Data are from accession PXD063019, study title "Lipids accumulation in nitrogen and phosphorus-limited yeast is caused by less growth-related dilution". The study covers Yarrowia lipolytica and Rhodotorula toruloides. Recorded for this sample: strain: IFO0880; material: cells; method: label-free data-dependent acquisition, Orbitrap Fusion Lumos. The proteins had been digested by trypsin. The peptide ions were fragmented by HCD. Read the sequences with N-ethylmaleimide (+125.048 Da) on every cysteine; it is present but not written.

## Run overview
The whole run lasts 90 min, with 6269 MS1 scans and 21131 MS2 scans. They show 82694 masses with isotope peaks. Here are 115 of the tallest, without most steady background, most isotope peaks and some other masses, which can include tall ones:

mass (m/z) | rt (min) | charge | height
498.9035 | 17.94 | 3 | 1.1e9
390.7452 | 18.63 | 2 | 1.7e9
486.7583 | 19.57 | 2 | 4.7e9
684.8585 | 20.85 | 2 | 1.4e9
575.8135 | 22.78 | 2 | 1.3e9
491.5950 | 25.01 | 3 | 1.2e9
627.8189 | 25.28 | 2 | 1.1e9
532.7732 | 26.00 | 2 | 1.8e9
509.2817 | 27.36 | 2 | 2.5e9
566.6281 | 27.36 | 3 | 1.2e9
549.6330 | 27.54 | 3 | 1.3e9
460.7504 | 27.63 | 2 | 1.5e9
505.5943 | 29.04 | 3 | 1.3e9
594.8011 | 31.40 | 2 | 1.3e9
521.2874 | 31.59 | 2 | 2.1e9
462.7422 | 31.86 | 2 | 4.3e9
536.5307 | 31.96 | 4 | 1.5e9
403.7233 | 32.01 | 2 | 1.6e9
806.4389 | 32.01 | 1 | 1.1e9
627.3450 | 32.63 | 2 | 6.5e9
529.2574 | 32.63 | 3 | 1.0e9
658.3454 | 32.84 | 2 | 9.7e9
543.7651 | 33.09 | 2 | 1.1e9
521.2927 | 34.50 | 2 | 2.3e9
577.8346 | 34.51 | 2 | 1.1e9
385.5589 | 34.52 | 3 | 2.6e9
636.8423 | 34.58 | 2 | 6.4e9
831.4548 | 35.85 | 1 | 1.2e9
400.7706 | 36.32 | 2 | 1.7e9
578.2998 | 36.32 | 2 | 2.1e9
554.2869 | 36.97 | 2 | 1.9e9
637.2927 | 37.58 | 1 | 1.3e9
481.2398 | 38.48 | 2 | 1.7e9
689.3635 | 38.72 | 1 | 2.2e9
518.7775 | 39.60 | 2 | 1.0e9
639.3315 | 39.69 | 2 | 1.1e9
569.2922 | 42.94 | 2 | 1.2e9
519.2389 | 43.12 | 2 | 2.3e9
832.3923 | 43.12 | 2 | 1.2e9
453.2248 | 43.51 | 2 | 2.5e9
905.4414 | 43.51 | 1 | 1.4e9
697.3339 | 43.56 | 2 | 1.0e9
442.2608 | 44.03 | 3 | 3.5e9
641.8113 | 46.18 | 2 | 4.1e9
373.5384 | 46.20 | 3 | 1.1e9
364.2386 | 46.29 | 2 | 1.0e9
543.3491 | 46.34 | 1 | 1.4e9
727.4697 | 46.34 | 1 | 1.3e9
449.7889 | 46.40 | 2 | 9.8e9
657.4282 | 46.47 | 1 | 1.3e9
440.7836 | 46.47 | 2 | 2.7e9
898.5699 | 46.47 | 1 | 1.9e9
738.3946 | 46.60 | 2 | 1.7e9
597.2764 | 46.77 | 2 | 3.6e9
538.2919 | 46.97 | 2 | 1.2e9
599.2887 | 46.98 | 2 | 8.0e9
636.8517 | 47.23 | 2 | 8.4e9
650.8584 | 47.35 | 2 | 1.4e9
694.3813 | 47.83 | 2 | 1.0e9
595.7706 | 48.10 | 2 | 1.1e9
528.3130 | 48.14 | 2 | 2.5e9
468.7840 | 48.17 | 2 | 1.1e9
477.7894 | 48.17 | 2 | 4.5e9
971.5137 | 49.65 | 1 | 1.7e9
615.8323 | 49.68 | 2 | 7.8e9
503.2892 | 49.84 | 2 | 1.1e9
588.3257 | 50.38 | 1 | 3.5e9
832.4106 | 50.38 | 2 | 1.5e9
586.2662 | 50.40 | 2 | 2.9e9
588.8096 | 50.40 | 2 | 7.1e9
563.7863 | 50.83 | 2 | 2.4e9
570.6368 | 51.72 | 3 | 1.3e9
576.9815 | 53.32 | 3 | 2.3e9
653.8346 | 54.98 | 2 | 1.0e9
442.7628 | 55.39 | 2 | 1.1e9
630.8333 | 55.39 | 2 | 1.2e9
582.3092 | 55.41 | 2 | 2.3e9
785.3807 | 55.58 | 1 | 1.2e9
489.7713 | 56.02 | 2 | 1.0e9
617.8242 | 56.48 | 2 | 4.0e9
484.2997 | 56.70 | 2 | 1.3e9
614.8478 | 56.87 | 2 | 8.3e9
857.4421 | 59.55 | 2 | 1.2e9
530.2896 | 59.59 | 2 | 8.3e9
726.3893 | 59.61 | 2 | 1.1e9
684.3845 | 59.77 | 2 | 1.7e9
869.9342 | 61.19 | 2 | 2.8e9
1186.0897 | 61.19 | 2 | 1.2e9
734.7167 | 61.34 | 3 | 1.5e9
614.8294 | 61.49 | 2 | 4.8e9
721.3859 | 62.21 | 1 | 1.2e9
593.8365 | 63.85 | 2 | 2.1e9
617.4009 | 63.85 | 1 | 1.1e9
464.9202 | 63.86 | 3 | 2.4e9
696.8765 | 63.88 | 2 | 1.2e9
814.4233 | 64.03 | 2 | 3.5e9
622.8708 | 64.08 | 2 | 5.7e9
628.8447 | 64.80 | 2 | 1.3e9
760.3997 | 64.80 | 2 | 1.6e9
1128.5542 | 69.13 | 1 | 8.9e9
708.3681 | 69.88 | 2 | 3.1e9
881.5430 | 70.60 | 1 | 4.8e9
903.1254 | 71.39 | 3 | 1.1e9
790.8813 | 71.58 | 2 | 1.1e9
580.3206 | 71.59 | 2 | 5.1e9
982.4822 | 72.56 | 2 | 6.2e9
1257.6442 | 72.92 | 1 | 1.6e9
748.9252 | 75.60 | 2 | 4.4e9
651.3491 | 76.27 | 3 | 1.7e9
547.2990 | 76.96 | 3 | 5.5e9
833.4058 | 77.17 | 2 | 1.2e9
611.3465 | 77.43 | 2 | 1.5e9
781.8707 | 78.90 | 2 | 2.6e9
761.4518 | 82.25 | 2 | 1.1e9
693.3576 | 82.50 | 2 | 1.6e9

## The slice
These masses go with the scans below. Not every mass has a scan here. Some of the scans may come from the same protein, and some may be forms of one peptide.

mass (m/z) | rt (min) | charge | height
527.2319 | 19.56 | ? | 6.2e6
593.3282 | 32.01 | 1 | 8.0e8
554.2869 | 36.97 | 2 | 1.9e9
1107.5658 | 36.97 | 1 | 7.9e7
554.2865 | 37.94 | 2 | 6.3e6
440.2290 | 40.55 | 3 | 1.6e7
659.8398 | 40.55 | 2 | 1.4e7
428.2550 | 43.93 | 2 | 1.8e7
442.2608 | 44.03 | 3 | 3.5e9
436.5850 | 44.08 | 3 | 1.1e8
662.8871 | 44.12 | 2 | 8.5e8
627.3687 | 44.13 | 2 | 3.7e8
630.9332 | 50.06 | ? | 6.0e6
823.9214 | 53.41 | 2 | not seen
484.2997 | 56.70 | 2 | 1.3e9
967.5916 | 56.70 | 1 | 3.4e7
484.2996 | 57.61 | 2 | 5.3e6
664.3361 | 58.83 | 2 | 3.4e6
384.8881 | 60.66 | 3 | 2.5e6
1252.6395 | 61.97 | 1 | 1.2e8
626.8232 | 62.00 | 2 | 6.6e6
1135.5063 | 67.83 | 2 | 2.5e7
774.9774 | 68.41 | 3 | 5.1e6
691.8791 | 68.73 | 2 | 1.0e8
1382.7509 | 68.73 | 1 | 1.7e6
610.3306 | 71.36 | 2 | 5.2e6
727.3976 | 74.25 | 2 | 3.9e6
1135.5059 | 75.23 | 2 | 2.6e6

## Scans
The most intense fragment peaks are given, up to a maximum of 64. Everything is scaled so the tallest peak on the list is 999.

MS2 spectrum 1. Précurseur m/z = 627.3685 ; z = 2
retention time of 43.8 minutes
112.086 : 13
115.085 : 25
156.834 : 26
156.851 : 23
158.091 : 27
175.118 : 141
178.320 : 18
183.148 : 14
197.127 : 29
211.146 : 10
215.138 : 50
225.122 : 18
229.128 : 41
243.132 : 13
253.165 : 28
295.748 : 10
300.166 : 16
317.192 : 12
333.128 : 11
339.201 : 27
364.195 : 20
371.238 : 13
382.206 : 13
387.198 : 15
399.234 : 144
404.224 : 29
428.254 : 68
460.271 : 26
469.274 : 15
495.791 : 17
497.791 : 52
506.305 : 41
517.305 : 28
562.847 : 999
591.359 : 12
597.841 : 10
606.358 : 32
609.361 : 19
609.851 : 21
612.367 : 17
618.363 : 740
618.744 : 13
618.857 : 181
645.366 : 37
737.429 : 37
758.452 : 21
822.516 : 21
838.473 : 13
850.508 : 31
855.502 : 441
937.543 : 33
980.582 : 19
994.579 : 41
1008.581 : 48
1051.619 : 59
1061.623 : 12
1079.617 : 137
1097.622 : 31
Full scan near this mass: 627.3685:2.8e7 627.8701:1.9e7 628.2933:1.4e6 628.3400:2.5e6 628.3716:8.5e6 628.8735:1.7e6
Fragment assignments: 175.118 (y1 +R); 317.192 (y3 +AA); 404.224 (y4 +S); 517.305 (y5 +I); 645.366 (y6 +Q); 758.452 (y7 +L); 855.502 (y8 +P); 428.254 (y8(2+)); 506.305 (y9(2+) +R); 562.847 (y10(2+) +L); 243.132 (b2 +EL); 399.234 (b3 +R); 737.429 (b6 +PLQ); 850.508 (b7 +I); 937.543 (b8 +S); 469.274 (b8(2+)); 1008.581 (b9 +A); 1079.617 (b10 +A); 158.091 (y1-NH3); 229.128 (y2-NH3); 300.166 (y3-NH3); 387.198 (y4-NH3); 838.473 (y8-NH3); 994.579 (y9-NH3); 497.791 (y9-NH3(2+)); 225.122 (b2-H2O); 382.206 (b3-NH3); 591.359 (b5-H2O); 460.271 (b8-H2O(2+)); 495.791 (b9-H2O(2+)); 215.138 (a2); 371.238 (a3); 822.516 (a7); 980.582 (a9); 1051.619 (a10); 618.363 (p-H2O(2+)); 618.857 (p-NH3(2+)); 339.201 (int PLQ); 112.086 (R-NH3 immonium)
Candidate sequences:
  ELRPLQISAAR	confident, 99%

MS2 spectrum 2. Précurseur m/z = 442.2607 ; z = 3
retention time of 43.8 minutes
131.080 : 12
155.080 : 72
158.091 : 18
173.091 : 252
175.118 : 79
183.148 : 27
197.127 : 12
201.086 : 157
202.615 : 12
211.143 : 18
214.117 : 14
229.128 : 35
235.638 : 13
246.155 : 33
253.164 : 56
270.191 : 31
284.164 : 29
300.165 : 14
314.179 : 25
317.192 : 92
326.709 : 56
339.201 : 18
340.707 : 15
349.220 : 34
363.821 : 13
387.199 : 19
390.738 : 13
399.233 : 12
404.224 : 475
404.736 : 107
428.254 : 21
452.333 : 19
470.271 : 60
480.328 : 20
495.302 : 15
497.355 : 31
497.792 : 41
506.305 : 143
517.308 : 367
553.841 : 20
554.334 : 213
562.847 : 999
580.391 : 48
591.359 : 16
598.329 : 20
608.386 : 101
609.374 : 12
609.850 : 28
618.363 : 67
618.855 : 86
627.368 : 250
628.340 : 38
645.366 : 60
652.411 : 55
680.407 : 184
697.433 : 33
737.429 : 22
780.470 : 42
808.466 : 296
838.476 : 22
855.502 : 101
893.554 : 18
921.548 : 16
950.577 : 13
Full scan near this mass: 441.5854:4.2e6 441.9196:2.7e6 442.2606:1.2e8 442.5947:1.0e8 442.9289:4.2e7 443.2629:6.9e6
Against scan 1, the neutral mass is about 71.04 Da heavier. Recurring here: that scan's y3, y4, y5, y6, y8, y8(2+), y9(2+) and y10(2+). Shifted by that mass: scan 1's b3 to 470.271 (b4 here), b6 to 808.466 (b7 here), b7 to 921.548 (b8 here).
Fragment assignments: 175.118 (y1 +R); 246.155 (y2 +A); 317.192 (y3 +A); 404.224 (y4 +S); 202.615 (y4(2+)); 517.308 (y5 +I); 645.366 (y6 +Q); 855.502 (y8 +PL); 428.254 (y8(2+)); 506.305 (y9(2+) +R); 562.847 (y10(2+) +L); 627.368 (y11(2+) +E); 201.086 (b2 +AE); 470.271 (b4 +LR); 235.638 (b4(2+)); 284.164 (b5(2+) +P); 680.407 (b6 +L); 340.707 (b6(2+)); 808.466 (b7 +Q); 404.736 (b7(2+)); 921.548 (b8 +I); 158.091 (y1-NH3); 229.128 (y2-NH3); 300.165 (y3-NH3); 387.199 (y4-NH3); 628.340 (y6-NH3); 314.179 (y6-H2O(2+)); 838.476 (y8-NH3); 497.792 (y9-NH3(2+)); 553.841 (y10-H2O(2+)); 554.334 (y10-NH3(2+)); 618.363 (y11-H2O(2+)); 618.855 (y11-NH3(2+)); 173.091 (a2); 652.411 (a6); 780.470 (a7); 893.554 (a8); 183.148 (int PL-CO); 211.143 (int PL); 270.191 (int LR); 339.201 (int PLQ); 399.233 (int ELR); 480.328 (int LRPL); 495.302 (int RPLQ)
Candidate sequences:
  AELRPLQISAAR	confident, 99%

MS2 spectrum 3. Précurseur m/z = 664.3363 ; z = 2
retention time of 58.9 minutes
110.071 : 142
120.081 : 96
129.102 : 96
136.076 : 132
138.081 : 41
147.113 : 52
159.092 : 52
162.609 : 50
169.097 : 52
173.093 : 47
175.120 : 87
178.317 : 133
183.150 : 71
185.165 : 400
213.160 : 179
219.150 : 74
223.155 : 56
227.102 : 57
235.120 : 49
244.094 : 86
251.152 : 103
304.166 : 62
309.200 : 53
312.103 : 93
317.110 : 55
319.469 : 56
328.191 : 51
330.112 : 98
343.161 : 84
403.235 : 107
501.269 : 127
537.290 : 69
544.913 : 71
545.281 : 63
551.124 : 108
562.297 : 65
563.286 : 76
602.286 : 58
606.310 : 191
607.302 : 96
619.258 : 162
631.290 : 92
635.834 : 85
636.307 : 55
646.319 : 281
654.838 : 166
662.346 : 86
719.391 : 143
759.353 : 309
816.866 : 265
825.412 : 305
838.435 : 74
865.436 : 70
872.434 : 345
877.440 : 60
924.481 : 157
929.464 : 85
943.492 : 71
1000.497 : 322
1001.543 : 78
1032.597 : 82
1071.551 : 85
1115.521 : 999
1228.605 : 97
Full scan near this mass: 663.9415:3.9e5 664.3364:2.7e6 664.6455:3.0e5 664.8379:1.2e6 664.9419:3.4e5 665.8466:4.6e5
Fragment assignments: no assignments
Candidate sequences: unknown

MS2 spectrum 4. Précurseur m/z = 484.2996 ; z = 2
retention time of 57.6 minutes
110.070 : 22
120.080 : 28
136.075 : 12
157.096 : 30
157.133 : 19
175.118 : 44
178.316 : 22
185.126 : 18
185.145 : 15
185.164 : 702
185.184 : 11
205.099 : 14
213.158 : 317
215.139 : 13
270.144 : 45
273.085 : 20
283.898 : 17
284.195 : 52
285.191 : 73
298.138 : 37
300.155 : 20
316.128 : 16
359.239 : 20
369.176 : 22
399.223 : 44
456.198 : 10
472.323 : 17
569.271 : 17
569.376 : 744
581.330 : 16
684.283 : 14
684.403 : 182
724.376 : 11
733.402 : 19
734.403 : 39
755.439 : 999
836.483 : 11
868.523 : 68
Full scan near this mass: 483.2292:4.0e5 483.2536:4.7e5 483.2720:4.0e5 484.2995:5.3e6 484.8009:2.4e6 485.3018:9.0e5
Fragment assignments: 175.118 (y1 +R); 359.239 (y3 +AL); 472.323 (y4 +I); 569.376 (y5 +P); 285.191 (y5(2+)); 684.403 (y6 +D); 755.439 (y7 +A); 868.523 (y8 +I); 213.158 (b2 +VI); 284.195 (b3 +A); 399.223 (b4 +D); 185.164 (a2); 157.133 (int IA-CO); 185.126 (int IA); 300.155 (int IAD)
Candidate sequences:
  VIADPIALR	confident, 99%

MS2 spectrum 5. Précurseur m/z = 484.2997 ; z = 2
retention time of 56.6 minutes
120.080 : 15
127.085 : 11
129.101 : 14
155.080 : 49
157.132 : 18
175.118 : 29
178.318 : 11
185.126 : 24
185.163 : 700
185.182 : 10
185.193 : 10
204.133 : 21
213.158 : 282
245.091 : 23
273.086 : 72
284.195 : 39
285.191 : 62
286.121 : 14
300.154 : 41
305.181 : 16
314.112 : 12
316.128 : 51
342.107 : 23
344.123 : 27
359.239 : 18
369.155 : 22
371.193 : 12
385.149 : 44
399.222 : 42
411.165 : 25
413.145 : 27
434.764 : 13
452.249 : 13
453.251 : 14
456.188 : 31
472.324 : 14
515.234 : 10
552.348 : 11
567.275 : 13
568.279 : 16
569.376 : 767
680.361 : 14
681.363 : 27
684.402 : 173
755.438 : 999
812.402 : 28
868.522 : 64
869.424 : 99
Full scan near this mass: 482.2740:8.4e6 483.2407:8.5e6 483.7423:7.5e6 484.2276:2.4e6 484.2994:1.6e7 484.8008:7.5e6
Same precursor as scan 4. The peaks in common include that scan's y1, y3, y4, y5, y5(2+), y6, y7 and y8.
Fragment assignments: 175.118 (y1 +R); 359.239 (y3 +AL); 472.324 (y4 +I); 569.376 (y5 +P); 285.191 (y5(2+)); 684.402 (y6 +D); 755.438 (y7 +A); 868.522 (y8 +I); 434.764 (y8(2+)); 213.158 (b2 +VI); 284.195 (b3 +A); 399.222 (b4 +D); 552.348 (y5-NH3); 185.163 (a2); 157.132 (int IA-CO); 185.126 (int IA); 300.154 (int IAD)
Candidate sequences:
  VIADPIALR	confident, 99%

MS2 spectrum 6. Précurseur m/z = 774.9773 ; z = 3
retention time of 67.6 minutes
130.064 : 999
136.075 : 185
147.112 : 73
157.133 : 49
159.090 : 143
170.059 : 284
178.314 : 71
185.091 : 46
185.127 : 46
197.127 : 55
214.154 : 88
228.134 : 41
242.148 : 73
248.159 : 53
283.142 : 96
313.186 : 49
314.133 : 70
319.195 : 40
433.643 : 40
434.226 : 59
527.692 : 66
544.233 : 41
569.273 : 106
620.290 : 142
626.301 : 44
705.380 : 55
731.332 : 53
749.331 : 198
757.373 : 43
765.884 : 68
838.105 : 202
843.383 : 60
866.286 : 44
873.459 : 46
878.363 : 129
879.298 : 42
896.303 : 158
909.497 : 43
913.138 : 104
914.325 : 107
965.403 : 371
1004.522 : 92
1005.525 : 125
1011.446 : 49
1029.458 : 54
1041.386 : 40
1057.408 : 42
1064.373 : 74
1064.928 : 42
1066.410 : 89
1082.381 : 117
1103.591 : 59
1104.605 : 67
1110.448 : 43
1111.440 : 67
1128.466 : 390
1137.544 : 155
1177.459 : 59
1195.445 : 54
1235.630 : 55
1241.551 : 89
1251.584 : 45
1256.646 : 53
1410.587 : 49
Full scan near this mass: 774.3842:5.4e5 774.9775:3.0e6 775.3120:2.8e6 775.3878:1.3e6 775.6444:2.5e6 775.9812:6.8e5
Fragment assignments: 147.112 (y1 +K); 248.159 (y2 +T); 319.195 (y3 +A); 434.226 (y4 +D); 620.290 (y6 +GE); 749.331 (y7 +E); 878.363 (y8 +E); 965.403 (y9 +S); 1128.466 (y10 +Y); 1241.551 (y11 +L); 1041.386 (y18(2+)); 242.148 (b2 +QL); 313.186 (b3 +A); 896.303 (b8); 1082.381 (b9 +W); 1195.445 (b10 +L); 731.332 (y7-H2O); 1110.448 (y10-H2O); 1111.440 (y10-NH3); 1410.587 (y12-NH3); 1064.373 (b9-H2O); 1177.459 (b10-H2O); 214.154 (a2); 157.133 (int LA-CO); 185.127 (int LA); 136.075 (Y immonium); 159.090 (W immonium)
Candidate sequences:
  QLASQAEDWLYSEEGEDATK and an iron(III) ion in place of three protons (+52.911 Da), position not fixed by the fragments	probable, 90%

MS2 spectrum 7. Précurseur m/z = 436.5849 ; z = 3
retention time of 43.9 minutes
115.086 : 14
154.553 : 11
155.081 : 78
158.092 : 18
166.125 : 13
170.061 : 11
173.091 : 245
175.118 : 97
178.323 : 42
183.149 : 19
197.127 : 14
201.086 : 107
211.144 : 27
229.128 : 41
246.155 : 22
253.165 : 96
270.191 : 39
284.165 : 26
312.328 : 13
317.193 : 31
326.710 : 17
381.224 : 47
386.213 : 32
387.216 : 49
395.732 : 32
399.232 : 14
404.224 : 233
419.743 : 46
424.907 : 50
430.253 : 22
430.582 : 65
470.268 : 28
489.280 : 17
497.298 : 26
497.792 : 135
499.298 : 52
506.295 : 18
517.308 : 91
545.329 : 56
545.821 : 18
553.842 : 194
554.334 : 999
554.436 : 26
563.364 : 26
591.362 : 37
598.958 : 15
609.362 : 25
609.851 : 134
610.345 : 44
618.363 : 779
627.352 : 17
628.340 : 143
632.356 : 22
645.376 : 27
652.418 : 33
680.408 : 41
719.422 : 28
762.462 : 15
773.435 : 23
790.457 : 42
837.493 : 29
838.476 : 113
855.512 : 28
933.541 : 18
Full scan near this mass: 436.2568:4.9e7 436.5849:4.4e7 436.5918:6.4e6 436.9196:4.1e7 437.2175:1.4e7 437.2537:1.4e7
Relative to scan 2, the neutral mass is about 17.03 Da lighter. Shared peaks include that scan's b4, b5(2+), b6, y1, y2, y3, y4 and y5. Shifted by that mass, divided by the ion's charge: scan 2's y6 to 628.340, y8 to 838.476, y8(2+) to 419.743, y9(2+) to 497.792, y10(2+) to 554.334.
Fragment assignments: 175.118 (y1 +R); 246.155 (y2 +A); 317.193 (y3 +A); 404.224 (y4 +S); 517.308 (y5 +I); 628.340 (y6 +Q(-nh3)); 838.476 (y8 +PL); 419.743 (y8(2+)); 497.792 (y9(2+) +R); 554.334 (y10(2+) +L); 201.086 (b2 +AE); 470.268 (b4 +LR); 284.165 (b5(2+) +P); 680.408 (b6 +L); 158.092 (y1-NH3); 229.128 (y2-NH3); 386.213 (y4-H2O); 499.298 (y5-H2O); 489.280 (y9-NH3(2+)); 545.329 (y10-H2O(2+)); 545.821 (y10-NH3(2+)); 609.851 (y11-H2O(2+)); 610.345 (y11-NH3(2+)); 773.435 (b7-H2O); 387.216 (b7-H2O(2+)); 173.091 (a2); 430.582 (p-H2O(3+)); 183.149 (int PL-CO); 211.144 (int PL); 270.191 (int LR); 381.224 (int ELR-H2O); 399.232 (int ELR)
Candidate sequences:
  AELRPLQ(-nh3)ISAAR	likely, 75%

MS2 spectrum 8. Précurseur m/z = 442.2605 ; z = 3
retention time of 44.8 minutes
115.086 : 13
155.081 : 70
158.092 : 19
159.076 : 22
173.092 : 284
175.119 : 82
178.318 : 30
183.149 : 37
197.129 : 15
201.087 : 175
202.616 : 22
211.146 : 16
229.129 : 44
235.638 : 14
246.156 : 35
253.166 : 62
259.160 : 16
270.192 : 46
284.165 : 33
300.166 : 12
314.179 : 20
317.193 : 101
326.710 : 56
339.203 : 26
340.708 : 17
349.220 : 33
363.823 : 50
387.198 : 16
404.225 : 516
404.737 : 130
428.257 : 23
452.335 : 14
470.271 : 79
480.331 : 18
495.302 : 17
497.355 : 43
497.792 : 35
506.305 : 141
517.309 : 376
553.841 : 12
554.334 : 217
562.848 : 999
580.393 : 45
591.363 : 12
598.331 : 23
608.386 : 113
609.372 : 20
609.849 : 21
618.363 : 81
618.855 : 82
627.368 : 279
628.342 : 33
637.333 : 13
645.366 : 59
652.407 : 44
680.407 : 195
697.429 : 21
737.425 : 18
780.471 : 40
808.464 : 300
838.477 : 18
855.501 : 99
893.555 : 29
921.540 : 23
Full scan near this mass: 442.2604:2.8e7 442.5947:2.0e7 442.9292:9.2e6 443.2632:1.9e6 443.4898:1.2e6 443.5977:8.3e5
The same precursor as scan 2. Shared peaks include scan 2's y4(2+), y5, y6, y8, y8(2+), y9(2+), y10(2+) and y11(2+).
Fragment assignments: 175.119 (y1 +R); 246.156 (y2 +A); 317.193 (y3 +A); 404.225 (y4 +S); 202.616 (y4(2+)); 517.309 (y5 +I); 259.160 (y5(2+)); 645.366 (y6 +Q); 855.501 (y8 +PL); 428.257 (y8(2+)); 506.305 (y9(2+) +R); 562.848 (y10(2+) +L); 627.368 (y11(2+) +E); 201.087 (b2 +AE); 470.271 (b4 +LR); 235.638 (b4(2+)); 284.165 (b5(2+) +P); 680.407 (b6 +L); 340.708 (b6(2+)); 808.464 (b7 +Q); 404.737 (b7(2+)); 158.092 (y1-NH3); 229.129 (y2-NH3); 300.166 (y3-NH3); 387.198 (y4-NH3); 628.342 (y6-NH3); 314.179 (y6-H2O(2+)); 838.477 (y8-NH3); 497.792 (y9-NH3(2+)); 553.841 (y10-H2O(2+)); 554.334 (y10-NH3(2+)); 618.363 (y11-H2O(2+)); 618.855 (y11-NH3(2+)); 173.092 (a2); 780.471 (a7); 159.076 (int SA); 183.149 (int PL-CO); 211.146 (int PL); 270.192 (int LR); 339.203 (int PLQ); 480.331 (int LRPL); 495.302 (int RPLQ)
Candidate sequences:
  AELRPLQISAAR	confident, 99%

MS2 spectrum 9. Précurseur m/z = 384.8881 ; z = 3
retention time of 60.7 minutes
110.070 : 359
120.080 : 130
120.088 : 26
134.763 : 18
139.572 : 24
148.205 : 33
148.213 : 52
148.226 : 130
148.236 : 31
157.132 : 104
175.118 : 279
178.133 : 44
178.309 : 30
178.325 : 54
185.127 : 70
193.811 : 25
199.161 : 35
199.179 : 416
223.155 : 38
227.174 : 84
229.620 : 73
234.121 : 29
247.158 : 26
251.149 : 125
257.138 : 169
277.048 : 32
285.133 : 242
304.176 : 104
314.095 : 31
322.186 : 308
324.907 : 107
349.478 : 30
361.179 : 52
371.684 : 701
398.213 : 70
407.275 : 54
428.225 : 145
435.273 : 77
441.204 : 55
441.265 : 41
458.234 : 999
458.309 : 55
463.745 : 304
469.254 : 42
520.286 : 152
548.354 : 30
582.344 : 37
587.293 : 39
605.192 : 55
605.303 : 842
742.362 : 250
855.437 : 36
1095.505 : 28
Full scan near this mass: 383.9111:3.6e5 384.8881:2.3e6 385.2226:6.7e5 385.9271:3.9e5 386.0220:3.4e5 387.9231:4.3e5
Fragment assignments: 175.118 (y1 +R); 361.179 (y3 +AD); 458.234 (y4 +P); 229.620 (y4(2+)); 605.303 (y5 +F); 742.362 (y6 +H); 371.684 (y6(2+)); 855.437 (y7 +L); 428.225 (y7(2+)); 463.745 (y8(2+) +A); 520.286 (y9(2+) +L); 227.174 (b2 +LL); 548.354 (b5 +ALH); 441.204 (y4-NH3); 587.293 (y5-H2O); 199.179 (a2); 157.132 (int LA-CO); 185.127 (int LA); 223.155 (int LH-CO); 251.149 (int LH); 257.138 (int HF-CO); 285.133 (int HF); 322.186 (int ALH); 435.273 (int LALH); 469.254 (int ALHF); 110.070 (H immonium); 120.080 (F immonium)
Candidate sequences:
  LLALHFPADR	confident, 99%

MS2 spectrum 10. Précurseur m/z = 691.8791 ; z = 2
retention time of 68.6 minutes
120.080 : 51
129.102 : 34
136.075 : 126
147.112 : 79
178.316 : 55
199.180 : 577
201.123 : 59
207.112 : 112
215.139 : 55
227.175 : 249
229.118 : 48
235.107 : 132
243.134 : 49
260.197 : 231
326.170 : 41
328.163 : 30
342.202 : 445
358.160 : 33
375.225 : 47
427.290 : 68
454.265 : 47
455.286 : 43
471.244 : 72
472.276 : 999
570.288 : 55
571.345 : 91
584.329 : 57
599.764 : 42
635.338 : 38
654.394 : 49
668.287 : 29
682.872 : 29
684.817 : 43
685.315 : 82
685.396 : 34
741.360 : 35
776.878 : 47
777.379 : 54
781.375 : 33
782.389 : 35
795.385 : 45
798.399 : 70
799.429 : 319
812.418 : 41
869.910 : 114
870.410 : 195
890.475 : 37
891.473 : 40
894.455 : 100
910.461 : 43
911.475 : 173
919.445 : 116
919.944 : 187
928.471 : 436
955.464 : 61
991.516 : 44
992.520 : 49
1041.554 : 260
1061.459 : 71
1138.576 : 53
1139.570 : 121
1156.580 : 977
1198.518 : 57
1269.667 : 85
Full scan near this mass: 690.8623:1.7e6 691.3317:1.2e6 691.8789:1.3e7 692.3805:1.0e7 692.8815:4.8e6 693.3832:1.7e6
Fragment assignments: 147.112 (y1 +K); 260.197 (y2 +L); 375.225 (y3 +D); 472.276 (y4 +P); 571.345 (y5 +V); 799.429 (y7 +NN); 928.471 (y8 +E); 1041.554 (y9 +L); 1156.580 (y10 +D); 1269.667 (y11 +L); 635.338 (y11(2+)); 227.175 (b2 +LL); 342.202 (b3 +D); 455.286 (b4 +L); 584.329 (b5 +E); 812.418 (b7 +NN); 911.475 (b8 +V); 129.102 (y1-H2O); 454.265 (y4-H2O); 910.461 (y8-H2O); 1138.576 (y10-H2O); 570.288 (y10-NH3(2+)); 795.385 (b7-NH3); 894.455 (b8-NH3); 991.516 (b9-NH3); 199.180 (a2); 427.290 (a4); 682.872 (p-H2O(2+)); 201.123 (int LD-CO); 215.139 (int LE-CO); 229.118 (int LD); 243.134 (int LE); 326.170 (int PDL); 328.163 (int NNV); 358.160 (int DLE); 471.244 (int LDLE); 992.520 (b9-NH3+i)
Candidate sequences:
  LLDLENNVPDLK	confident, 99%

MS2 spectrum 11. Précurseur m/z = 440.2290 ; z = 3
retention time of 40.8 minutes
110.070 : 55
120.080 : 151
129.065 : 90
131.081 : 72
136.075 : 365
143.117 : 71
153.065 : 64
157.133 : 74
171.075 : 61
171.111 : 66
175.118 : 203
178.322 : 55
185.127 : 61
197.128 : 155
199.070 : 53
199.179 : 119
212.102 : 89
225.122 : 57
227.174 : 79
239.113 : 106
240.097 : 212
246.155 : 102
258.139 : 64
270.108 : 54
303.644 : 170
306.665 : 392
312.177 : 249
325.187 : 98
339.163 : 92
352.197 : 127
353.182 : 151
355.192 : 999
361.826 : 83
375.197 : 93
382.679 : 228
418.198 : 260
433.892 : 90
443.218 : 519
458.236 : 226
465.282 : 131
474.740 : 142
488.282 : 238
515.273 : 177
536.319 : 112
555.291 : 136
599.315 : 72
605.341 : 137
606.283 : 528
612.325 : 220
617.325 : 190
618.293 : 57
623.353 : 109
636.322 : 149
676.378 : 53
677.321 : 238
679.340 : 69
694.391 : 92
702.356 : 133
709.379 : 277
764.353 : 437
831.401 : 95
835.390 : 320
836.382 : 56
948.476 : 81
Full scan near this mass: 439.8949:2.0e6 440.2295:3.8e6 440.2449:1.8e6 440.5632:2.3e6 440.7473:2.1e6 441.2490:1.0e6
Fragment assignments: 175.118 (y1 +R); 246.155 (y2 +A); 375.197 (y3 +E); 488.282 (y4 +L); 617.325 (y5 +E); 458.236 (b4); 555.291 (b5 +P); 702.356 (b6 +F); 831.401 (b7 +E); 599.315 (y5-H2O); 120.080 (F immonium)
Candidate sequences:
  ARTEPFELEAR	confident, 99%
Probably co-isolated: QQILASAYMHR (3+), giving 312.177 (y2); 443.218 (y3); 606.283 (y4); 677.321 (y5); 764.353 (y6); 835.390 (y7); 948.476 (y8)

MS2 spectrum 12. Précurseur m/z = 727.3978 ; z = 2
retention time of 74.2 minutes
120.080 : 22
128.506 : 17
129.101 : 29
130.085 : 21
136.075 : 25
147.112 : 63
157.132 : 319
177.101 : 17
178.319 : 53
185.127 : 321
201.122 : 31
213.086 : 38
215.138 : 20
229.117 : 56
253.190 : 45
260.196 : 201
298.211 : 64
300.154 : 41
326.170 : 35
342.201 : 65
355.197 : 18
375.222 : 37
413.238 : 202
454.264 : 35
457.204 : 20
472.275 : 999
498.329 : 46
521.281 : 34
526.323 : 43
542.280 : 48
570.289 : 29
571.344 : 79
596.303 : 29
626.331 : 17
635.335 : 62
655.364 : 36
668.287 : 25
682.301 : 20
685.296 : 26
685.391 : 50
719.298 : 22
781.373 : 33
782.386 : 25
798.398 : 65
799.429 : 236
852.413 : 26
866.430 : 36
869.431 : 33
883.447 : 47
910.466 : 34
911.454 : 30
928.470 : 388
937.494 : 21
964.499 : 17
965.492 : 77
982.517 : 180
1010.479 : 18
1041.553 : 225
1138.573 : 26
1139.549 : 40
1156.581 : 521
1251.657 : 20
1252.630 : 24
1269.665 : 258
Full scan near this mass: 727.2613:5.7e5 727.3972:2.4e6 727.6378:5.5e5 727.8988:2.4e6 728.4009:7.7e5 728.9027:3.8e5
Relative to scan 10, the neutral mass is about 71.04 Da heavier. Shared peaks include scan 10's y4, y5, y7, y8, y9, y10, y11 and y11(2+). Moved by the same mass: that scan's b2 to 298.211 (b3 here), b3 to 413.238 (b4 here), b4 to 526.323 (b5 here), b5 to 655.364 (b6 here), b7 to 883.447 (b8 here).
Fragment assignments: 147.112 (y1 +K); 260.196 (y2 +L); 375.222 (y3 +D); 472.275 (y4 +P); 571.344 (y5 +V); 685.391 (y6 +N); 799.429 (y7 +N); 928.470 (y8 +E); 1041.553 (y9 +L); 521.281 (y9(2+)); 1156.581 (y10 +D); 1269.665 (y11 +L); 635.335 (y11(2+)); 185.127 (b2 +AL); 298.211 (b3 +L); 413.238 (b4 +D); 526.323 (b5 +L); 655.364 (b6 +E); 883.447 (b8 +NN); 982.517 (b9 +V); 129.101 (y1-H2O); 130.085 (y1-NH3); 454.264 (y4-H2O); 910.466 (y8-H2O); 1138.573 (y10-H2O); 1139.549 (y10-NH3); 1251.657 (y11-H2O); 1252.630 (y11-NH3); 626.331 (y11-H2O(2+)); 866.430 (b8-NH3); 964.499 (b9-H2O); 965.492 (b9-NH3); 157.132 (a2); 498.329 (a5); 201.122 (int LD-CO); 213.086 (int PD); 229.117 (int LD); 326.170 (int PDL); 342.201 (int LLD); 457.204 (int ENNV)
Candidate sequences:
  ALLDLENNVPDLK	confident, 99%

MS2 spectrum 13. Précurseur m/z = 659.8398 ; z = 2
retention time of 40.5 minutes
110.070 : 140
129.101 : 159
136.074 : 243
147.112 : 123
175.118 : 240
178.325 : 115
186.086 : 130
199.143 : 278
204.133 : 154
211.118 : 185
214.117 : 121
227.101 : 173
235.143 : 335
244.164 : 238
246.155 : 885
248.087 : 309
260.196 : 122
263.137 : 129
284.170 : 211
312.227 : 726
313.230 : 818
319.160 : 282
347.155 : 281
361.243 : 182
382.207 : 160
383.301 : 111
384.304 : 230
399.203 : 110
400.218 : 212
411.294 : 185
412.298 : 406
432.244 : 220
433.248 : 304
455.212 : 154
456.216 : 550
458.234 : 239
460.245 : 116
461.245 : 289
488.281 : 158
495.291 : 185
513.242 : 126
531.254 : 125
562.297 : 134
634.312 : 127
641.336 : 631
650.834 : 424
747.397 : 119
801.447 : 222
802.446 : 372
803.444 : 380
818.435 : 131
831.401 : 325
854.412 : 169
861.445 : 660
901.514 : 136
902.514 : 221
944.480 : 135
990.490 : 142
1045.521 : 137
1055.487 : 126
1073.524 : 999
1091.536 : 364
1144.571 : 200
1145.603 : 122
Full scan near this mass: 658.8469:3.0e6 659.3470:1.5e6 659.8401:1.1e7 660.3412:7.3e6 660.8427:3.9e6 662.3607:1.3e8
Same neutral mass as scan 11, in a different charge state and at about the same time. The peaks in common include scan 11's b4, b7, y1, y2 and y4.
Fragment assignments: 175.118 (y1 +R); 246.155 (y2 +A); 488.281 (y4 +LE); 861.445 (y7 +PFE); 990.490 (y8 +E); 1091.536 (y9 +T); 458.234 (b4); 831.401 (b7 +PFE); 944.480 (b8 +L); 1073.524 (b9 +E); 1144.571 (b10 +A); 211.118 (b2-NH3); 650.834 (p-H2O(2+))
Candidate sequences:
  ARTEPFELEAR	confident, 99%

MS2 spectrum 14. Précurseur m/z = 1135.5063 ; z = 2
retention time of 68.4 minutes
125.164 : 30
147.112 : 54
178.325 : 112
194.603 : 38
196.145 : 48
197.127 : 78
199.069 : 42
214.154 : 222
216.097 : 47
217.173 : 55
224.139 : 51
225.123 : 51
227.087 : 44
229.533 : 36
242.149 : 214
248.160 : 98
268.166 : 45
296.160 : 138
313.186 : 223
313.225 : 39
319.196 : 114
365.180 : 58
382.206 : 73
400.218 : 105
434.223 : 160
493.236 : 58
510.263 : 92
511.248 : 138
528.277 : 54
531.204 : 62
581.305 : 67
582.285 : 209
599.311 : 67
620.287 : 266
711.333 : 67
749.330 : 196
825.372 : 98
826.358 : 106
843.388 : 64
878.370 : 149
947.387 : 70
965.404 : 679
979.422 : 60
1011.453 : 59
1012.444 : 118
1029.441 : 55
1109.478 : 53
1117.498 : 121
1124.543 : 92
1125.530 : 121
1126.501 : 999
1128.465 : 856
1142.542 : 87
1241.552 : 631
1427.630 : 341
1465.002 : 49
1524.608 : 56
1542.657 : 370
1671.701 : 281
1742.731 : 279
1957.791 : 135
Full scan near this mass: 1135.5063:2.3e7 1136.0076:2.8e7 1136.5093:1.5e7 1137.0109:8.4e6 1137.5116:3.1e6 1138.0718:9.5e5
Relative to scan 6, this peptide measures about 52.91 Da lighter. The peaks in common include that scan's y3, y4, y6, y7, y8, y9, y10 and y11. Moved by the same mass: that scan's b8 to 843.388, b10 to 1142.542.
Fragment assignments: 147.112 (y1 +K); 248.160 (y2 +T); 319.196 (y3 +A); 434.223 (y4 +D); 620.287 (y6 +GE); 749.330 (y7 +E); 878.370 (y8 +E); 965.404 (y9 +S); 1128.465 (y10 +Y); 1241.552 (y11 +L); 1427.630 (y12 +W); 1542.657 (y13 +D); 1671.701 (y14 +E); 1742.731 (y15 +A); 979.422 (y17(2+) +SQ); 242.149 (b2 +QL); 313.186 (b3 +A); 400.218 (b4 +S); 528.277 (b5 +Q); 599.311 (b6 +A); 843.388 (b8 +ED); 1142.542 (b10 +WL); 947.387 (y9-H2O); 224.139 (b2-H2O); 225.123 (b2-NH3); 296.160 (b3-NH3); 382.206 (b4-H2O); 510.263 (b5-H2O); 511.248 (b5-NH3); 581.305 (b6-H2O); 582.285 (b6-NH3); 711.333 (b7-NH3); 825.372 (b8-H2O); 826.358 (b8-NH3); 1011.453 (b9-H2O); 1012.444 (b9-NH3); 1124.543 (b10-H2O); 1125.530 (b10-NH3); 214.154 (a2); 1126.501 (p-H2O(2+)); 216.097 (int SQ)
Candidate sequences:
  QLASQAEDWLYSEEGEDATK	confident, 99%

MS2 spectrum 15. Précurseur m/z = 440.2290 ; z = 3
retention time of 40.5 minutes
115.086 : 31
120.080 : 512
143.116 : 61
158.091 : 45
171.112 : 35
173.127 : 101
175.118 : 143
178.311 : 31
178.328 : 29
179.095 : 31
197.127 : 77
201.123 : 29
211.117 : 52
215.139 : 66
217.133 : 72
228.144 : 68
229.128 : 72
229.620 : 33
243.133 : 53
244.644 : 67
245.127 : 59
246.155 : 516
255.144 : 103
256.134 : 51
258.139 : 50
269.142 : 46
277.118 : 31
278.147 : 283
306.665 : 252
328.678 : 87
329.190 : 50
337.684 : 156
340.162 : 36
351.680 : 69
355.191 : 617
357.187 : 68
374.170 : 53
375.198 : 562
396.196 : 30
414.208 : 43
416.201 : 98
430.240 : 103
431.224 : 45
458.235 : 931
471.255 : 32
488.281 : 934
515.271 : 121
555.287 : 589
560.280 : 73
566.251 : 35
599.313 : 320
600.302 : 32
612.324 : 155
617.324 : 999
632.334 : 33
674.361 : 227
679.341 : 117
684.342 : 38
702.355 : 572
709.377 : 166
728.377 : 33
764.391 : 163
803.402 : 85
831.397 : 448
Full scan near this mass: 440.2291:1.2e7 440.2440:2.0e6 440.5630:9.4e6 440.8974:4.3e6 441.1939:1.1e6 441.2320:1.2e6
Same precursor as scan 11 and at about the same time. The peaks in common include scan 11's b5, b6, b7, y1, y2, y3, y4 and y5.
Fragment assignments: 175.118 (y1 +R); 246.155 (y2 +A); 375.198 (y3 +E); 488.281 (y4 +L); 244.644 (y4(2+)); 617.324 (y5 +E); 764.391 (y6 +F); 431.224 (y7(2+) +P); 228.144 (b2 +AR); 329.190 (b3 +T); 458.235 (b4 +E); 229.620 (b4(2+)); 555.287 (b5 +P); 278.147 (b5(2+)); 702.355 (b6 +F); 351.680 (b6(2+)); 831.397 (b7 +E); 416.201 (b7(2+)); 158.091 (y1-NH3); 229.128 (y2-NH3); 357.187 (y3-H2O); 179.095 (y3-H2O(2+)); 471.255 (y4-NH3); 599.313 (y5-H2O); 600.302 (y5-NH3); 211.117 (b2-NH3); 269.142 (b5-H2O(2+)); 684.342 (b6-H2O); 430.240 (a4); 674.361 (a6); 803.402 (a7); 215.139 (int EL-CO); 217.133 (int PF-CO); 243.133 (int EL); 245.127 (int PF); 277.118 (int FE); 374.170 (int EPF); 120.080 (F immonium)
Candidate sequences:
  ARTEPFELEAR	confident, 99%

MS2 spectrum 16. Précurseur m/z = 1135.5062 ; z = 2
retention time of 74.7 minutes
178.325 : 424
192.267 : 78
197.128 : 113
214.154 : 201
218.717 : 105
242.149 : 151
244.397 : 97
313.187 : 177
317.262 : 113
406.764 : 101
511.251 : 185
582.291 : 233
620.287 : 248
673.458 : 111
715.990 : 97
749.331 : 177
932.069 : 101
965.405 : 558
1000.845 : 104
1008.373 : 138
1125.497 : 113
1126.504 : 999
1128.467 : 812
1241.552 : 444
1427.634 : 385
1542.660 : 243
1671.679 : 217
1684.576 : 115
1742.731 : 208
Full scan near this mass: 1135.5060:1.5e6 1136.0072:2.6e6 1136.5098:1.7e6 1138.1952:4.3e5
The same precursor as scan 14, but 6 min later. The peaks in common include that scan's y6, y7, y9, y10, y11, y12, y13 and y15.
Fragment assignments: 620.287 (y6); 749.331 (y7 +E); 965.405 (y9 +SE); 1128.467 (y10 +Y); 1241.552 (y11 +L); 1427.634 (y12 +W); 1542.660 (y13 +D); 1742.731 (y15 +AE); 242.149 (b2 +QL); 313.187 (b3 +A); 511.251 (b5-NH3); 582.291 (b6-NH3); 214.154 (a2); 1126.504 (p-H2O(2+))
Candidate sequences:
  QLASQAEDWLYSEEGEDATK	confident, 99%

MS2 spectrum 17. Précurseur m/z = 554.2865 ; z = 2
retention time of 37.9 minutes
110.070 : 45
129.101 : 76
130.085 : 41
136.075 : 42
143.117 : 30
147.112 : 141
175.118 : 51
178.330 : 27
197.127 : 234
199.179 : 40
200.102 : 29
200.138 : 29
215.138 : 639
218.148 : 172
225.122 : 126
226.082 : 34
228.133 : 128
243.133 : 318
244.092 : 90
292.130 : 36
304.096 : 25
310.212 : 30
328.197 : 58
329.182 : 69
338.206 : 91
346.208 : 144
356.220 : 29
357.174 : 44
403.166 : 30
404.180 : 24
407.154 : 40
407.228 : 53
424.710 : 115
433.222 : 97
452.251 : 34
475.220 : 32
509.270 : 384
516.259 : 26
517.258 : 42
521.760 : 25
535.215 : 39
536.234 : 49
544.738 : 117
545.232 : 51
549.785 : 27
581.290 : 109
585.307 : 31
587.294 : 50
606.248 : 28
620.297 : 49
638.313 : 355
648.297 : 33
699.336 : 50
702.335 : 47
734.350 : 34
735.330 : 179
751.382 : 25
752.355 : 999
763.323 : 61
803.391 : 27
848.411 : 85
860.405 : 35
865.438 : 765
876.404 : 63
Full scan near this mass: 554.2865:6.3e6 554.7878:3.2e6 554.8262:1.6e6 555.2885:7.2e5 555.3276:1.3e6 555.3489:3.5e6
Fragment assignments: 147.112 (y1 +K); 218.148 (y2 +A); 346.208 (y3 +Q); 509.270 (y4 +Y); 638.313 (y5 +E); 752.355 (y6 +N); 865.438 (y7 +L); 433.222 (y7(2+)); 243.133 (b2 +EL); 356.220 (b3 +L); 129.101 (y1-H2O); 130.085 (y1-NH3); 200.138 (y2-H2O); 328.197 (y3-H2O); 329.182 (y3-NH3); 620.297 (y5-H2O); 734.350 (y6-H2O); 735.330 (y6-NH3); 848.411 (y7-NH3); 424.710 (y7-NH3(2+)); 225.122 (b2-H2O); 338.206 (b3-H2O); 452.251 (b4-H2O); 581.290 (b5-H2O); 215.138 (a2); 200.102 (int QA); 226.082 (int NE-H2O); 228.133 (int LN); 244.092 (int NE); 292.130 (int YQ); 357.174 (int LNE); 407.154 (int NEY); 535.215 (int NEYQ); 136.075 (Y immonium)
Candidate sequences:
  ELLNEYQAK	confident, 99%

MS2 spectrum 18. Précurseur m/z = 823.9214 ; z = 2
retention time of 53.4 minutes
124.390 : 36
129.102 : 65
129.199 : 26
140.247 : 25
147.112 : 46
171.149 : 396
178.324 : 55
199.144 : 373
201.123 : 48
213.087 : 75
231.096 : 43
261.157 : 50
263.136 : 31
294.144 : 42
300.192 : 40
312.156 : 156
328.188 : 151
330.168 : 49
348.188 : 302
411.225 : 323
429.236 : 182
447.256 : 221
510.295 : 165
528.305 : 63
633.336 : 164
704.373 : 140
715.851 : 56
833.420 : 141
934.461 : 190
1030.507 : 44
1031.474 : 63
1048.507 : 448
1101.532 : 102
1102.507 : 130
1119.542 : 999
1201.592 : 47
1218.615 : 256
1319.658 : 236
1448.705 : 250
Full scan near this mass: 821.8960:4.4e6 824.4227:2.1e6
Fragment assignments: 147.112 (y1 +K); 261.157 (y2 +N); 348.188 (y3 +S); 447.256 (y4 +V); 633.336 (y5 +W); 704.373 (y6 +A); 833.420 (y7 +Q(deam)); 934.461 (y8 +T); 1048.507 (y9 +N); 1119.542 (y10 +A); 1218.615 (y11 +V); 1319.658 (y12 +T); 1448.705 (y13 +E); 199.144 (b2 +VV); 328.188 (b3 +E); 429.236 (b4 +T); 528.305 (b5 +V); 129.102 (y1-H2O); 1030.507 (y9-H2O); 1031.474 (y9-NH3); 1101.532 (y10-H2O); 1102.507 (y10-NH3); 1201.592 (y11-NH3); 715.851 (y13-H2O(2+)); 411.225 (b4-H2O); 510.295 (b5-H2O); 171.149 (a2); 300.192 (a3); 201.123 (int TV); 213.087 (int ET-H2O); 231.096 (int ET); 312.156 (int VET-H2O); 330.168 (int VET)
Candidate sequences:
  VVETVANTQ(deam)AWVSNK	confident, 99%

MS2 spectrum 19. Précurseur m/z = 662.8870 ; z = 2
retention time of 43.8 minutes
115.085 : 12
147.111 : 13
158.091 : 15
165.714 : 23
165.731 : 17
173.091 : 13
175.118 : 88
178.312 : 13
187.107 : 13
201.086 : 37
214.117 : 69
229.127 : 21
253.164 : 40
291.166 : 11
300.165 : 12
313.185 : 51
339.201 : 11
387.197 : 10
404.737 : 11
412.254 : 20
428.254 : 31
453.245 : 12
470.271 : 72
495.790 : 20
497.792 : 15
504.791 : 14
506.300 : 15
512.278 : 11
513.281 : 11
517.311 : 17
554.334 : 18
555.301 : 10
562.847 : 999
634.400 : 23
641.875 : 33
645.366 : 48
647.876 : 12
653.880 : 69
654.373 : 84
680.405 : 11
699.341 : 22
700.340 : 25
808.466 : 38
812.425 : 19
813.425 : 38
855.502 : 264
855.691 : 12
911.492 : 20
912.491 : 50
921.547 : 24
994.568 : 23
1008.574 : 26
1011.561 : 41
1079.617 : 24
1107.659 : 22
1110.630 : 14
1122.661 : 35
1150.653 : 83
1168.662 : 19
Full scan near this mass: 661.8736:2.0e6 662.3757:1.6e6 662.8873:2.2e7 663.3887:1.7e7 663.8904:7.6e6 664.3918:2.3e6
The same neutral mass as scan 8, at another charge. Shared peaks include scan 8's b7(2+), y1, y5, y6, y8, y8(2+), y9(2+) and y10(2+).
Fragment assignments: 175.118 (y1 +R); 517.311 (y5); 645.366 (y6 +Q); 855.502 (y8 +PL); 428.254 (y8(2+)); 506.300 (y9(2+) +R); 562.847 (y10(2+) +L); 201.086 (b2 +AE); 470.271 (b4 +LR); 680.405 (b6 +PL); 808.466 (b7 +Q); 404.737 (b7(2+)); 921.547 (b8 +I); 1008.574 (b9 +S); 504.791 (b9(2+)); 1079.617 (b10 +A); 1150.653 (b11 +A); 158.091 (y1-NH3); 229.127 (y2-NH3); 300.165 (y3-NH3); 387.197 (y4-NH3); 994.568 (y9-NH3); 497.792 (y9-NH3(2+)); 1107.659 (y10-NH3); 554.334 (y10-NH3(2+)); 453.245 (b4-NH3); 495.790 (b9-H2O(2+)); 173.091 (a2); 1122.661 (a11); 653.880 (p-H2O(2+)); 654.373 (p-NH3(2+)); 339.201 (int PLQ)
Candidate sequences:
  AELRPLQISAAR	confident, 99%

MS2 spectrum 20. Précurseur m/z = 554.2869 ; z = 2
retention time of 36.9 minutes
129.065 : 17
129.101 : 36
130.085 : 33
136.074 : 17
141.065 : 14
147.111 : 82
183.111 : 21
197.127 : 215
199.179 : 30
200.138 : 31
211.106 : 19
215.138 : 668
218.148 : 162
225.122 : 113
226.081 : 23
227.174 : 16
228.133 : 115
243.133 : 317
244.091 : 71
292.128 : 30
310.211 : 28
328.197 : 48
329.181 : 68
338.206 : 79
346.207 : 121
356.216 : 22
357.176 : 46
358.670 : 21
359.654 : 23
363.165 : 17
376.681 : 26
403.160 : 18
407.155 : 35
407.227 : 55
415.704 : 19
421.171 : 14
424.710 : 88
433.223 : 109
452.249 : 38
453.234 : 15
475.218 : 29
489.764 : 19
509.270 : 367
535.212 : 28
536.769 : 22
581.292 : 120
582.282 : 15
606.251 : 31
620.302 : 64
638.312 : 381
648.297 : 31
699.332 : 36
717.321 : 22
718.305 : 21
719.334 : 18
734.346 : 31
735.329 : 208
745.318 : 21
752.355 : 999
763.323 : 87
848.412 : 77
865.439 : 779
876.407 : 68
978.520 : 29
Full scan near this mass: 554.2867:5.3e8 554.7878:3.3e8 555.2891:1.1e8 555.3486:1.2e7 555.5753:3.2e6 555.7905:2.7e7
The same precursor as scan 17. Shared peaks include that scan's y1, y2, y3, y4, y5, y6, y7 and y7(2+).
Fragment assignments: 147.111 (y1 +K); 218.148 (y2 +A); 346.207 (y3 +Q); 509.270 (y4 +Y); 638.312 (y5 +E); 752.355 (y6 +N); 376.681 (y6(2+)); 865.439 (y7 +L); 433.223 (y7(2+)); 978.520 (y8 +L); 489.764 (y8(2+)); 243.133 (b2 +EL); 356.216 (b3 +L); 129.101 (y1-H2O); 130.085 (y1-NH3); 200.138 (y2-H2O); 328.197 (y3-H2O); 329.181 (y3-NH3); 620.302 (y5-H2O); 734.346 (y6-H2O); 735.329 (y6-NH3); 848.412 (y7-NH3); 424.710 (y7-NH3(2+)); 225.122 (b2-H2O); 338.206 (b3-H2O); 452.249 (b4-H2O); 453.234 (b4-NH3); 581.292 (b5-H2O); 215.138 (a2); 199.179 (int LL-CO); 226.081 (int NE-H2O); 227.174 (int LL); 228.133 (int LN); 244.091 (int NE); 292.128 (int YQ); 357.176 (int LNE); 363.165 (int YQA); 403.160 (int EYQ-H2O); 407.155 (int NEY); 421.171 (int EYQ); 535.212 (int NEYQ); 136.074 (Y immonium)
Candidate sequences:
  ELLNEYQAK	confident, 99%

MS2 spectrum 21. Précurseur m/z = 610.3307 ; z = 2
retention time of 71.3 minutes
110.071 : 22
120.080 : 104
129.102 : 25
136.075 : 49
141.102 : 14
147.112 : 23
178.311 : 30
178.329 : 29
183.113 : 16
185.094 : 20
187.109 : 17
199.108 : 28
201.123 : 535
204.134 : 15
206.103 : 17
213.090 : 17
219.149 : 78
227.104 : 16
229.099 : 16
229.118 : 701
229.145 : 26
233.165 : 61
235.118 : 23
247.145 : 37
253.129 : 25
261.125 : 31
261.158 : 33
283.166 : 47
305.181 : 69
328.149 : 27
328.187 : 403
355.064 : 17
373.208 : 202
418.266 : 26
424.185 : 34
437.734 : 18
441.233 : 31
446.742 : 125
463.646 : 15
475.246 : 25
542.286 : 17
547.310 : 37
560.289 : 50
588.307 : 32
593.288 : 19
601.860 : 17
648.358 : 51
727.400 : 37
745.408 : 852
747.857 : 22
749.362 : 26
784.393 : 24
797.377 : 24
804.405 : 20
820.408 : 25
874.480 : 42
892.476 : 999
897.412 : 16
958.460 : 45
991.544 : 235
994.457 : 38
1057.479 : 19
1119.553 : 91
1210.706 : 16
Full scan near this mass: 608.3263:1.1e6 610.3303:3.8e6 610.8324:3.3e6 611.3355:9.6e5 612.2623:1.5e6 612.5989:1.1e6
Fragment assignments: 147.112 (y1 +K); 204.134 (y2 +G); 305.181 (y3 +T); 418.266 (y4 +I); 547.310 (y5 +E); 648.358 (y6 +T); 745.408 (y7 +P); 373.208 (y7(2+)); 892.476 (y8 +F); 446.742 (y8(2+)); 991.544 (y9 +V); 229.118 (b2 +DL); 328.187 (b3 +V); 129.102 (y1-H2O); 187.109 (y2-NH3); 727.400 (y7-H2O); 437.734 (y8-H2O(2+)); 784.393 (b7-H2O); 201.123 (a2); 199.108 (int PT); 219.149 (int VF-CO); 247.145 (int VF); 328.149 (int PTE); 441.233 (int PTEI); 120.080 (F immonium)
Candidate sequences:
  DLVFPTEITGK	confident, 99%

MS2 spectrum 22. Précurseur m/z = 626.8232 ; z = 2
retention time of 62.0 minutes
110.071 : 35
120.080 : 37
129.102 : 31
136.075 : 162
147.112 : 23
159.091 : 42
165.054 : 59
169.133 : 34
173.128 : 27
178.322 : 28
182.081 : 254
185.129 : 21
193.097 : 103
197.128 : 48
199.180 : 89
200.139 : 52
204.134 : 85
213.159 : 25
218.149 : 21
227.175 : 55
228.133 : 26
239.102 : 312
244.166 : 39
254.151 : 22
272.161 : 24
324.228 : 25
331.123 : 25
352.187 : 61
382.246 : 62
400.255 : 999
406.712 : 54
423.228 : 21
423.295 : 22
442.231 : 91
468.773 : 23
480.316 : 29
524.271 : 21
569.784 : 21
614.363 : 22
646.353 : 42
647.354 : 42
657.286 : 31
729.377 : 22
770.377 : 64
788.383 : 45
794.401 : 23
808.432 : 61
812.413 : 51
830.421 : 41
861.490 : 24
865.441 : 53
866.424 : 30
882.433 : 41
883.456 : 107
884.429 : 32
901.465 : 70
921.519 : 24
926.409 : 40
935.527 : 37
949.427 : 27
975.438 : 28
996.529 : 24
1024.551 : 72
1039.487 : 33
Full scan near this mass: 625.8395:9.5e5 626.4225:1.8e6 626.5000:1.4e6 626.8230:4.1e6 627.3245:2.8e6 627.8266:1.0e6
Fragment assignments: 182.081 (y1 +Y); 239.102 (y2 +G); 352.187 (y3 +L); 423.228 (y4 +A); 524.271 (y5 +T); 227.175 (b2 +LI); 729.377 (b7); 830.421 (b8 +T); 901.465 (b9 +A); 812.413 (b8-H2O); 883.456 (b9-H2O); 884.429 (b9-NH3); 996.529 (b10-H2O); 199.180 (a2); 331.123 (int NDT); 136.075 (Y immonium)
Candidate sequences:
  LINDTTATALGY	confident, 99%

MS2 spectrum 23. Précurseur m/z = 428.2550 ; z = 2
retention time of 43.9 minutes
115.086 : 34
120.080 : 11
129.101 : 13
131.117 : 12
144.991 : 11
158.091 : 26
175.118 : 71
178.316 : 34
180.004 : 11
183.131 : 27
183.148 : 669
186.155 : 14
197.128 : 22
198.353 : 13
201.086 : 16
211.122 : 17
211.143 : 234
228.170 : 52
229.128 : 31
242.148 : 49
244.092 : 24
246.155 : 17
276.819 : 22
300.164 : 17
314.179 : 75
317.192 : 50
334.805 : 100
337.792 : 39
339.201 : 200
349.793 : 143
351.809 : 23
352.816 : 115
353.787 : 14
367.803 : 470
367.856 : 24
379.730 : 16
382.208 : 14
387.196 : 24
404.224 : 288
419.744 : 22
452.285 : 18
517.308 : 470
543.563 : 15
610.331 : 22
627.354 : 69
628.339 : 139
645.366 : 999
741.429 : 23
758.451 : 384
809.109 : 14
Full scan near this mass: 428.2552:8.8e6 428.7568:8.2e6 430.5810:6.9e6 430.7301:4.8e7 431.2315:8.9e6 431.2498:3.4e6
Against scan 1, the neutral mass is about 398.23 Da lighter. The peaks in common include that scan's y1, y3, y4, y5, y6 and y7. Shifted by that mass: that scan's b6 to 339.201 (b3 here), b7 to 452.285 (b4 here).
Fragment assignments: 175.118 (y1 +R); 246.155 (y2 +A); 317.192 (y3 +A); 404.224 (y4 +S); 517.308 (y5 +I); 645.366 (y6 +Q); 758.451 (y7 +L); 379.730 (y7(2+)); 211.143 (b2 +PL); 339.201 (b3 +Q); 452.285 (b4 +I); 158.091 (y1-NH3); 229.128 (y2-NH3); 300.164 (y3-NH3); 387.196 (y4-NH3); 627.354 (y6-H2O); 628.339 (y6-NH3); 314.179 (y6-H2O(2+)); 741.429 (y7-NH3); 183.148 (a2); 419.744 (p-NH3(2+)); 242.148 (int LQ)
Candidate sequences:
  PLQISAAR	confident, 99%

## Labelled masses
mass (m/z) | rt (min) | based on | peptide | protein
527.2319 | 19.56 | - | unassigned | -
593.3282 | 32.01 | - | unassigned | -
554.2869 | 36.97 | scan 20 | ELLNEYQAK | FGENESH: predicted gene_16.44 protein (A0A0K3CR26)
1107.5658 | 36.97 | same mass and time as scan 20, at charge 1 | ELLNEYQAK | FGENESH: predicted gene_16.44 protein (A0A0K3CR26)
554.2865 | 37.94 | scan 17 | ELLNEYQAK | FGENESH: predicted gene_16.44 protein (A0A0K3CR26)
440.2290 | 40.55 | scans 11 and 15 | ARTEPFELEAR | FGENESH: predicted gene_16.44 protein (A0A0K3CR26)
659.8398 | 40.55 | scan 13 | ARTEPFELEAR | FGENESH: predicted gene_16.44 protein (A0A0K3CR26)
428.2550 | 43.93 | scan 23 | PLQISAAR | 40S ribosomal protein S7 (A0A061AM90)
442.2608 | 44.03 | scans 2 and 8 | AELRPLQISAAR | 40S ribosomal protein S7 (A0A061AM90)
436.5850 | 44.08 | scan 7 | AELRPLQ(-nh3)ISAAR (uncertain) | 40S ribosomal protein S7 (A0A061AM90), if the peptide is right
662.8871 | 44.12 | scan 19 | AELRPLQISAAR | 40S ribosomal protein S7 (A0A061AM90)
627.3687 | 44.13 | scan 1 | ELRPLQISAAR | 40S ribosomal protein S7 (A0A061AM90)
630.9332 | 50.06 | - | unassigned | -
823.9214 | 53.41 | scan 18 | VVETVANTQ(deam)AWVSNK | FGENESH: predicted gene_16.44 protein (A0A0K3CR26)
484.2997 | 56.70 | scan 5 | VIADPIALR | FGENESH: predicted gene_16.44 protein (A0A0K3CR26)
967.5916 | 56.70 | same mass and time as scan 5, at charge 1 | VIADPIALR | FGENESH: predicted gene_16.44 protein (A0A0K3CR26)
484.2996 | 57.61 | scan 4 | VIADPIALR | FGENESH: predicted gene_16.44 protein (A0A0K3CR26)
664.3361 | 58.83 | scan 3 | unassigned | -
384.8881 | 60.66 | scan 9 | LLALHFPADR | 3'(2'),5'-bisphosphate nucleotidase (A0A0K3CNG3)
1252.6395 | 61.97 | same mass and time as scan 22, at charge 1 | LINDTTATALGY | FGENESH: predicted gene_16.44 protein (A0A0K3CR26)
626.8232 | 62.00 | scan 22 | LINDTTATALGY | FGENESH: predicted gene_16.44 protein (A0A0K3CR26)
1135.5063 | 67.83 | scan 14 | QLASQAEDWLYSEEGEDATK | FGENESH: predicted gene_16.44 protein (A0A0K3CR26)
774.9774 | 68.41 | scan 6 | QLASQAEDWLYSEEGEDATK, carrying an iron(III) ion in place of three protons (+52.911 Da) at an undetermined site | FGENESH: predicted gene_16.44 protein (A0A0K3CR26)
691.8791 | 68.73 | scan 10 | LLDLENNVPDLK | 40S ribosomal protein S7 (A0A061AM90)
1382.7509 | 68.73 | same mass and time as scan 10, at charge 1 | LLDLENNVPDLK | 40S ribosomal protein S7 (A0A061AM90)
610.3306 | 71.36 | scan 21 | DLVFPTEITGK | 40S ribosomal protein S7 (A0A061AM90)
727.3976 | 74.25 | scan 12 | ALLDLENNVPDLK | 40S ribosomal protein S7 (A0A061AM90)
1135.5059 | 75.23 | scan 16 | QLASQAEDWLYSEEGEDATK | FGENESH: predicted gene_16.44 protein (A0A0K3CR26)

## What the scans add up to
- Scans 1, 2, 8, 10, 12, 19, 21 and 23: 6 peptides of 40S ribosomal protein S7 (AAT19DRAFT_12481, A0A061AM90). These scans cover residues 28-52 and 133-143 of its 192 residues. Scan 7 may belong here too.
- Scans 4, 5, 6, 11, 13, 14, 15, 16, 17, 18, 20 and 22: 6 peptides of FGENESH: predicted gene_16.44 protein (FGENESH: predicted gene_16.44, A0A0K3CR26). These scans cover residues 170-181, 437-447, 617-636, 648-656, 672-680 and 697-711 of its 793 residues.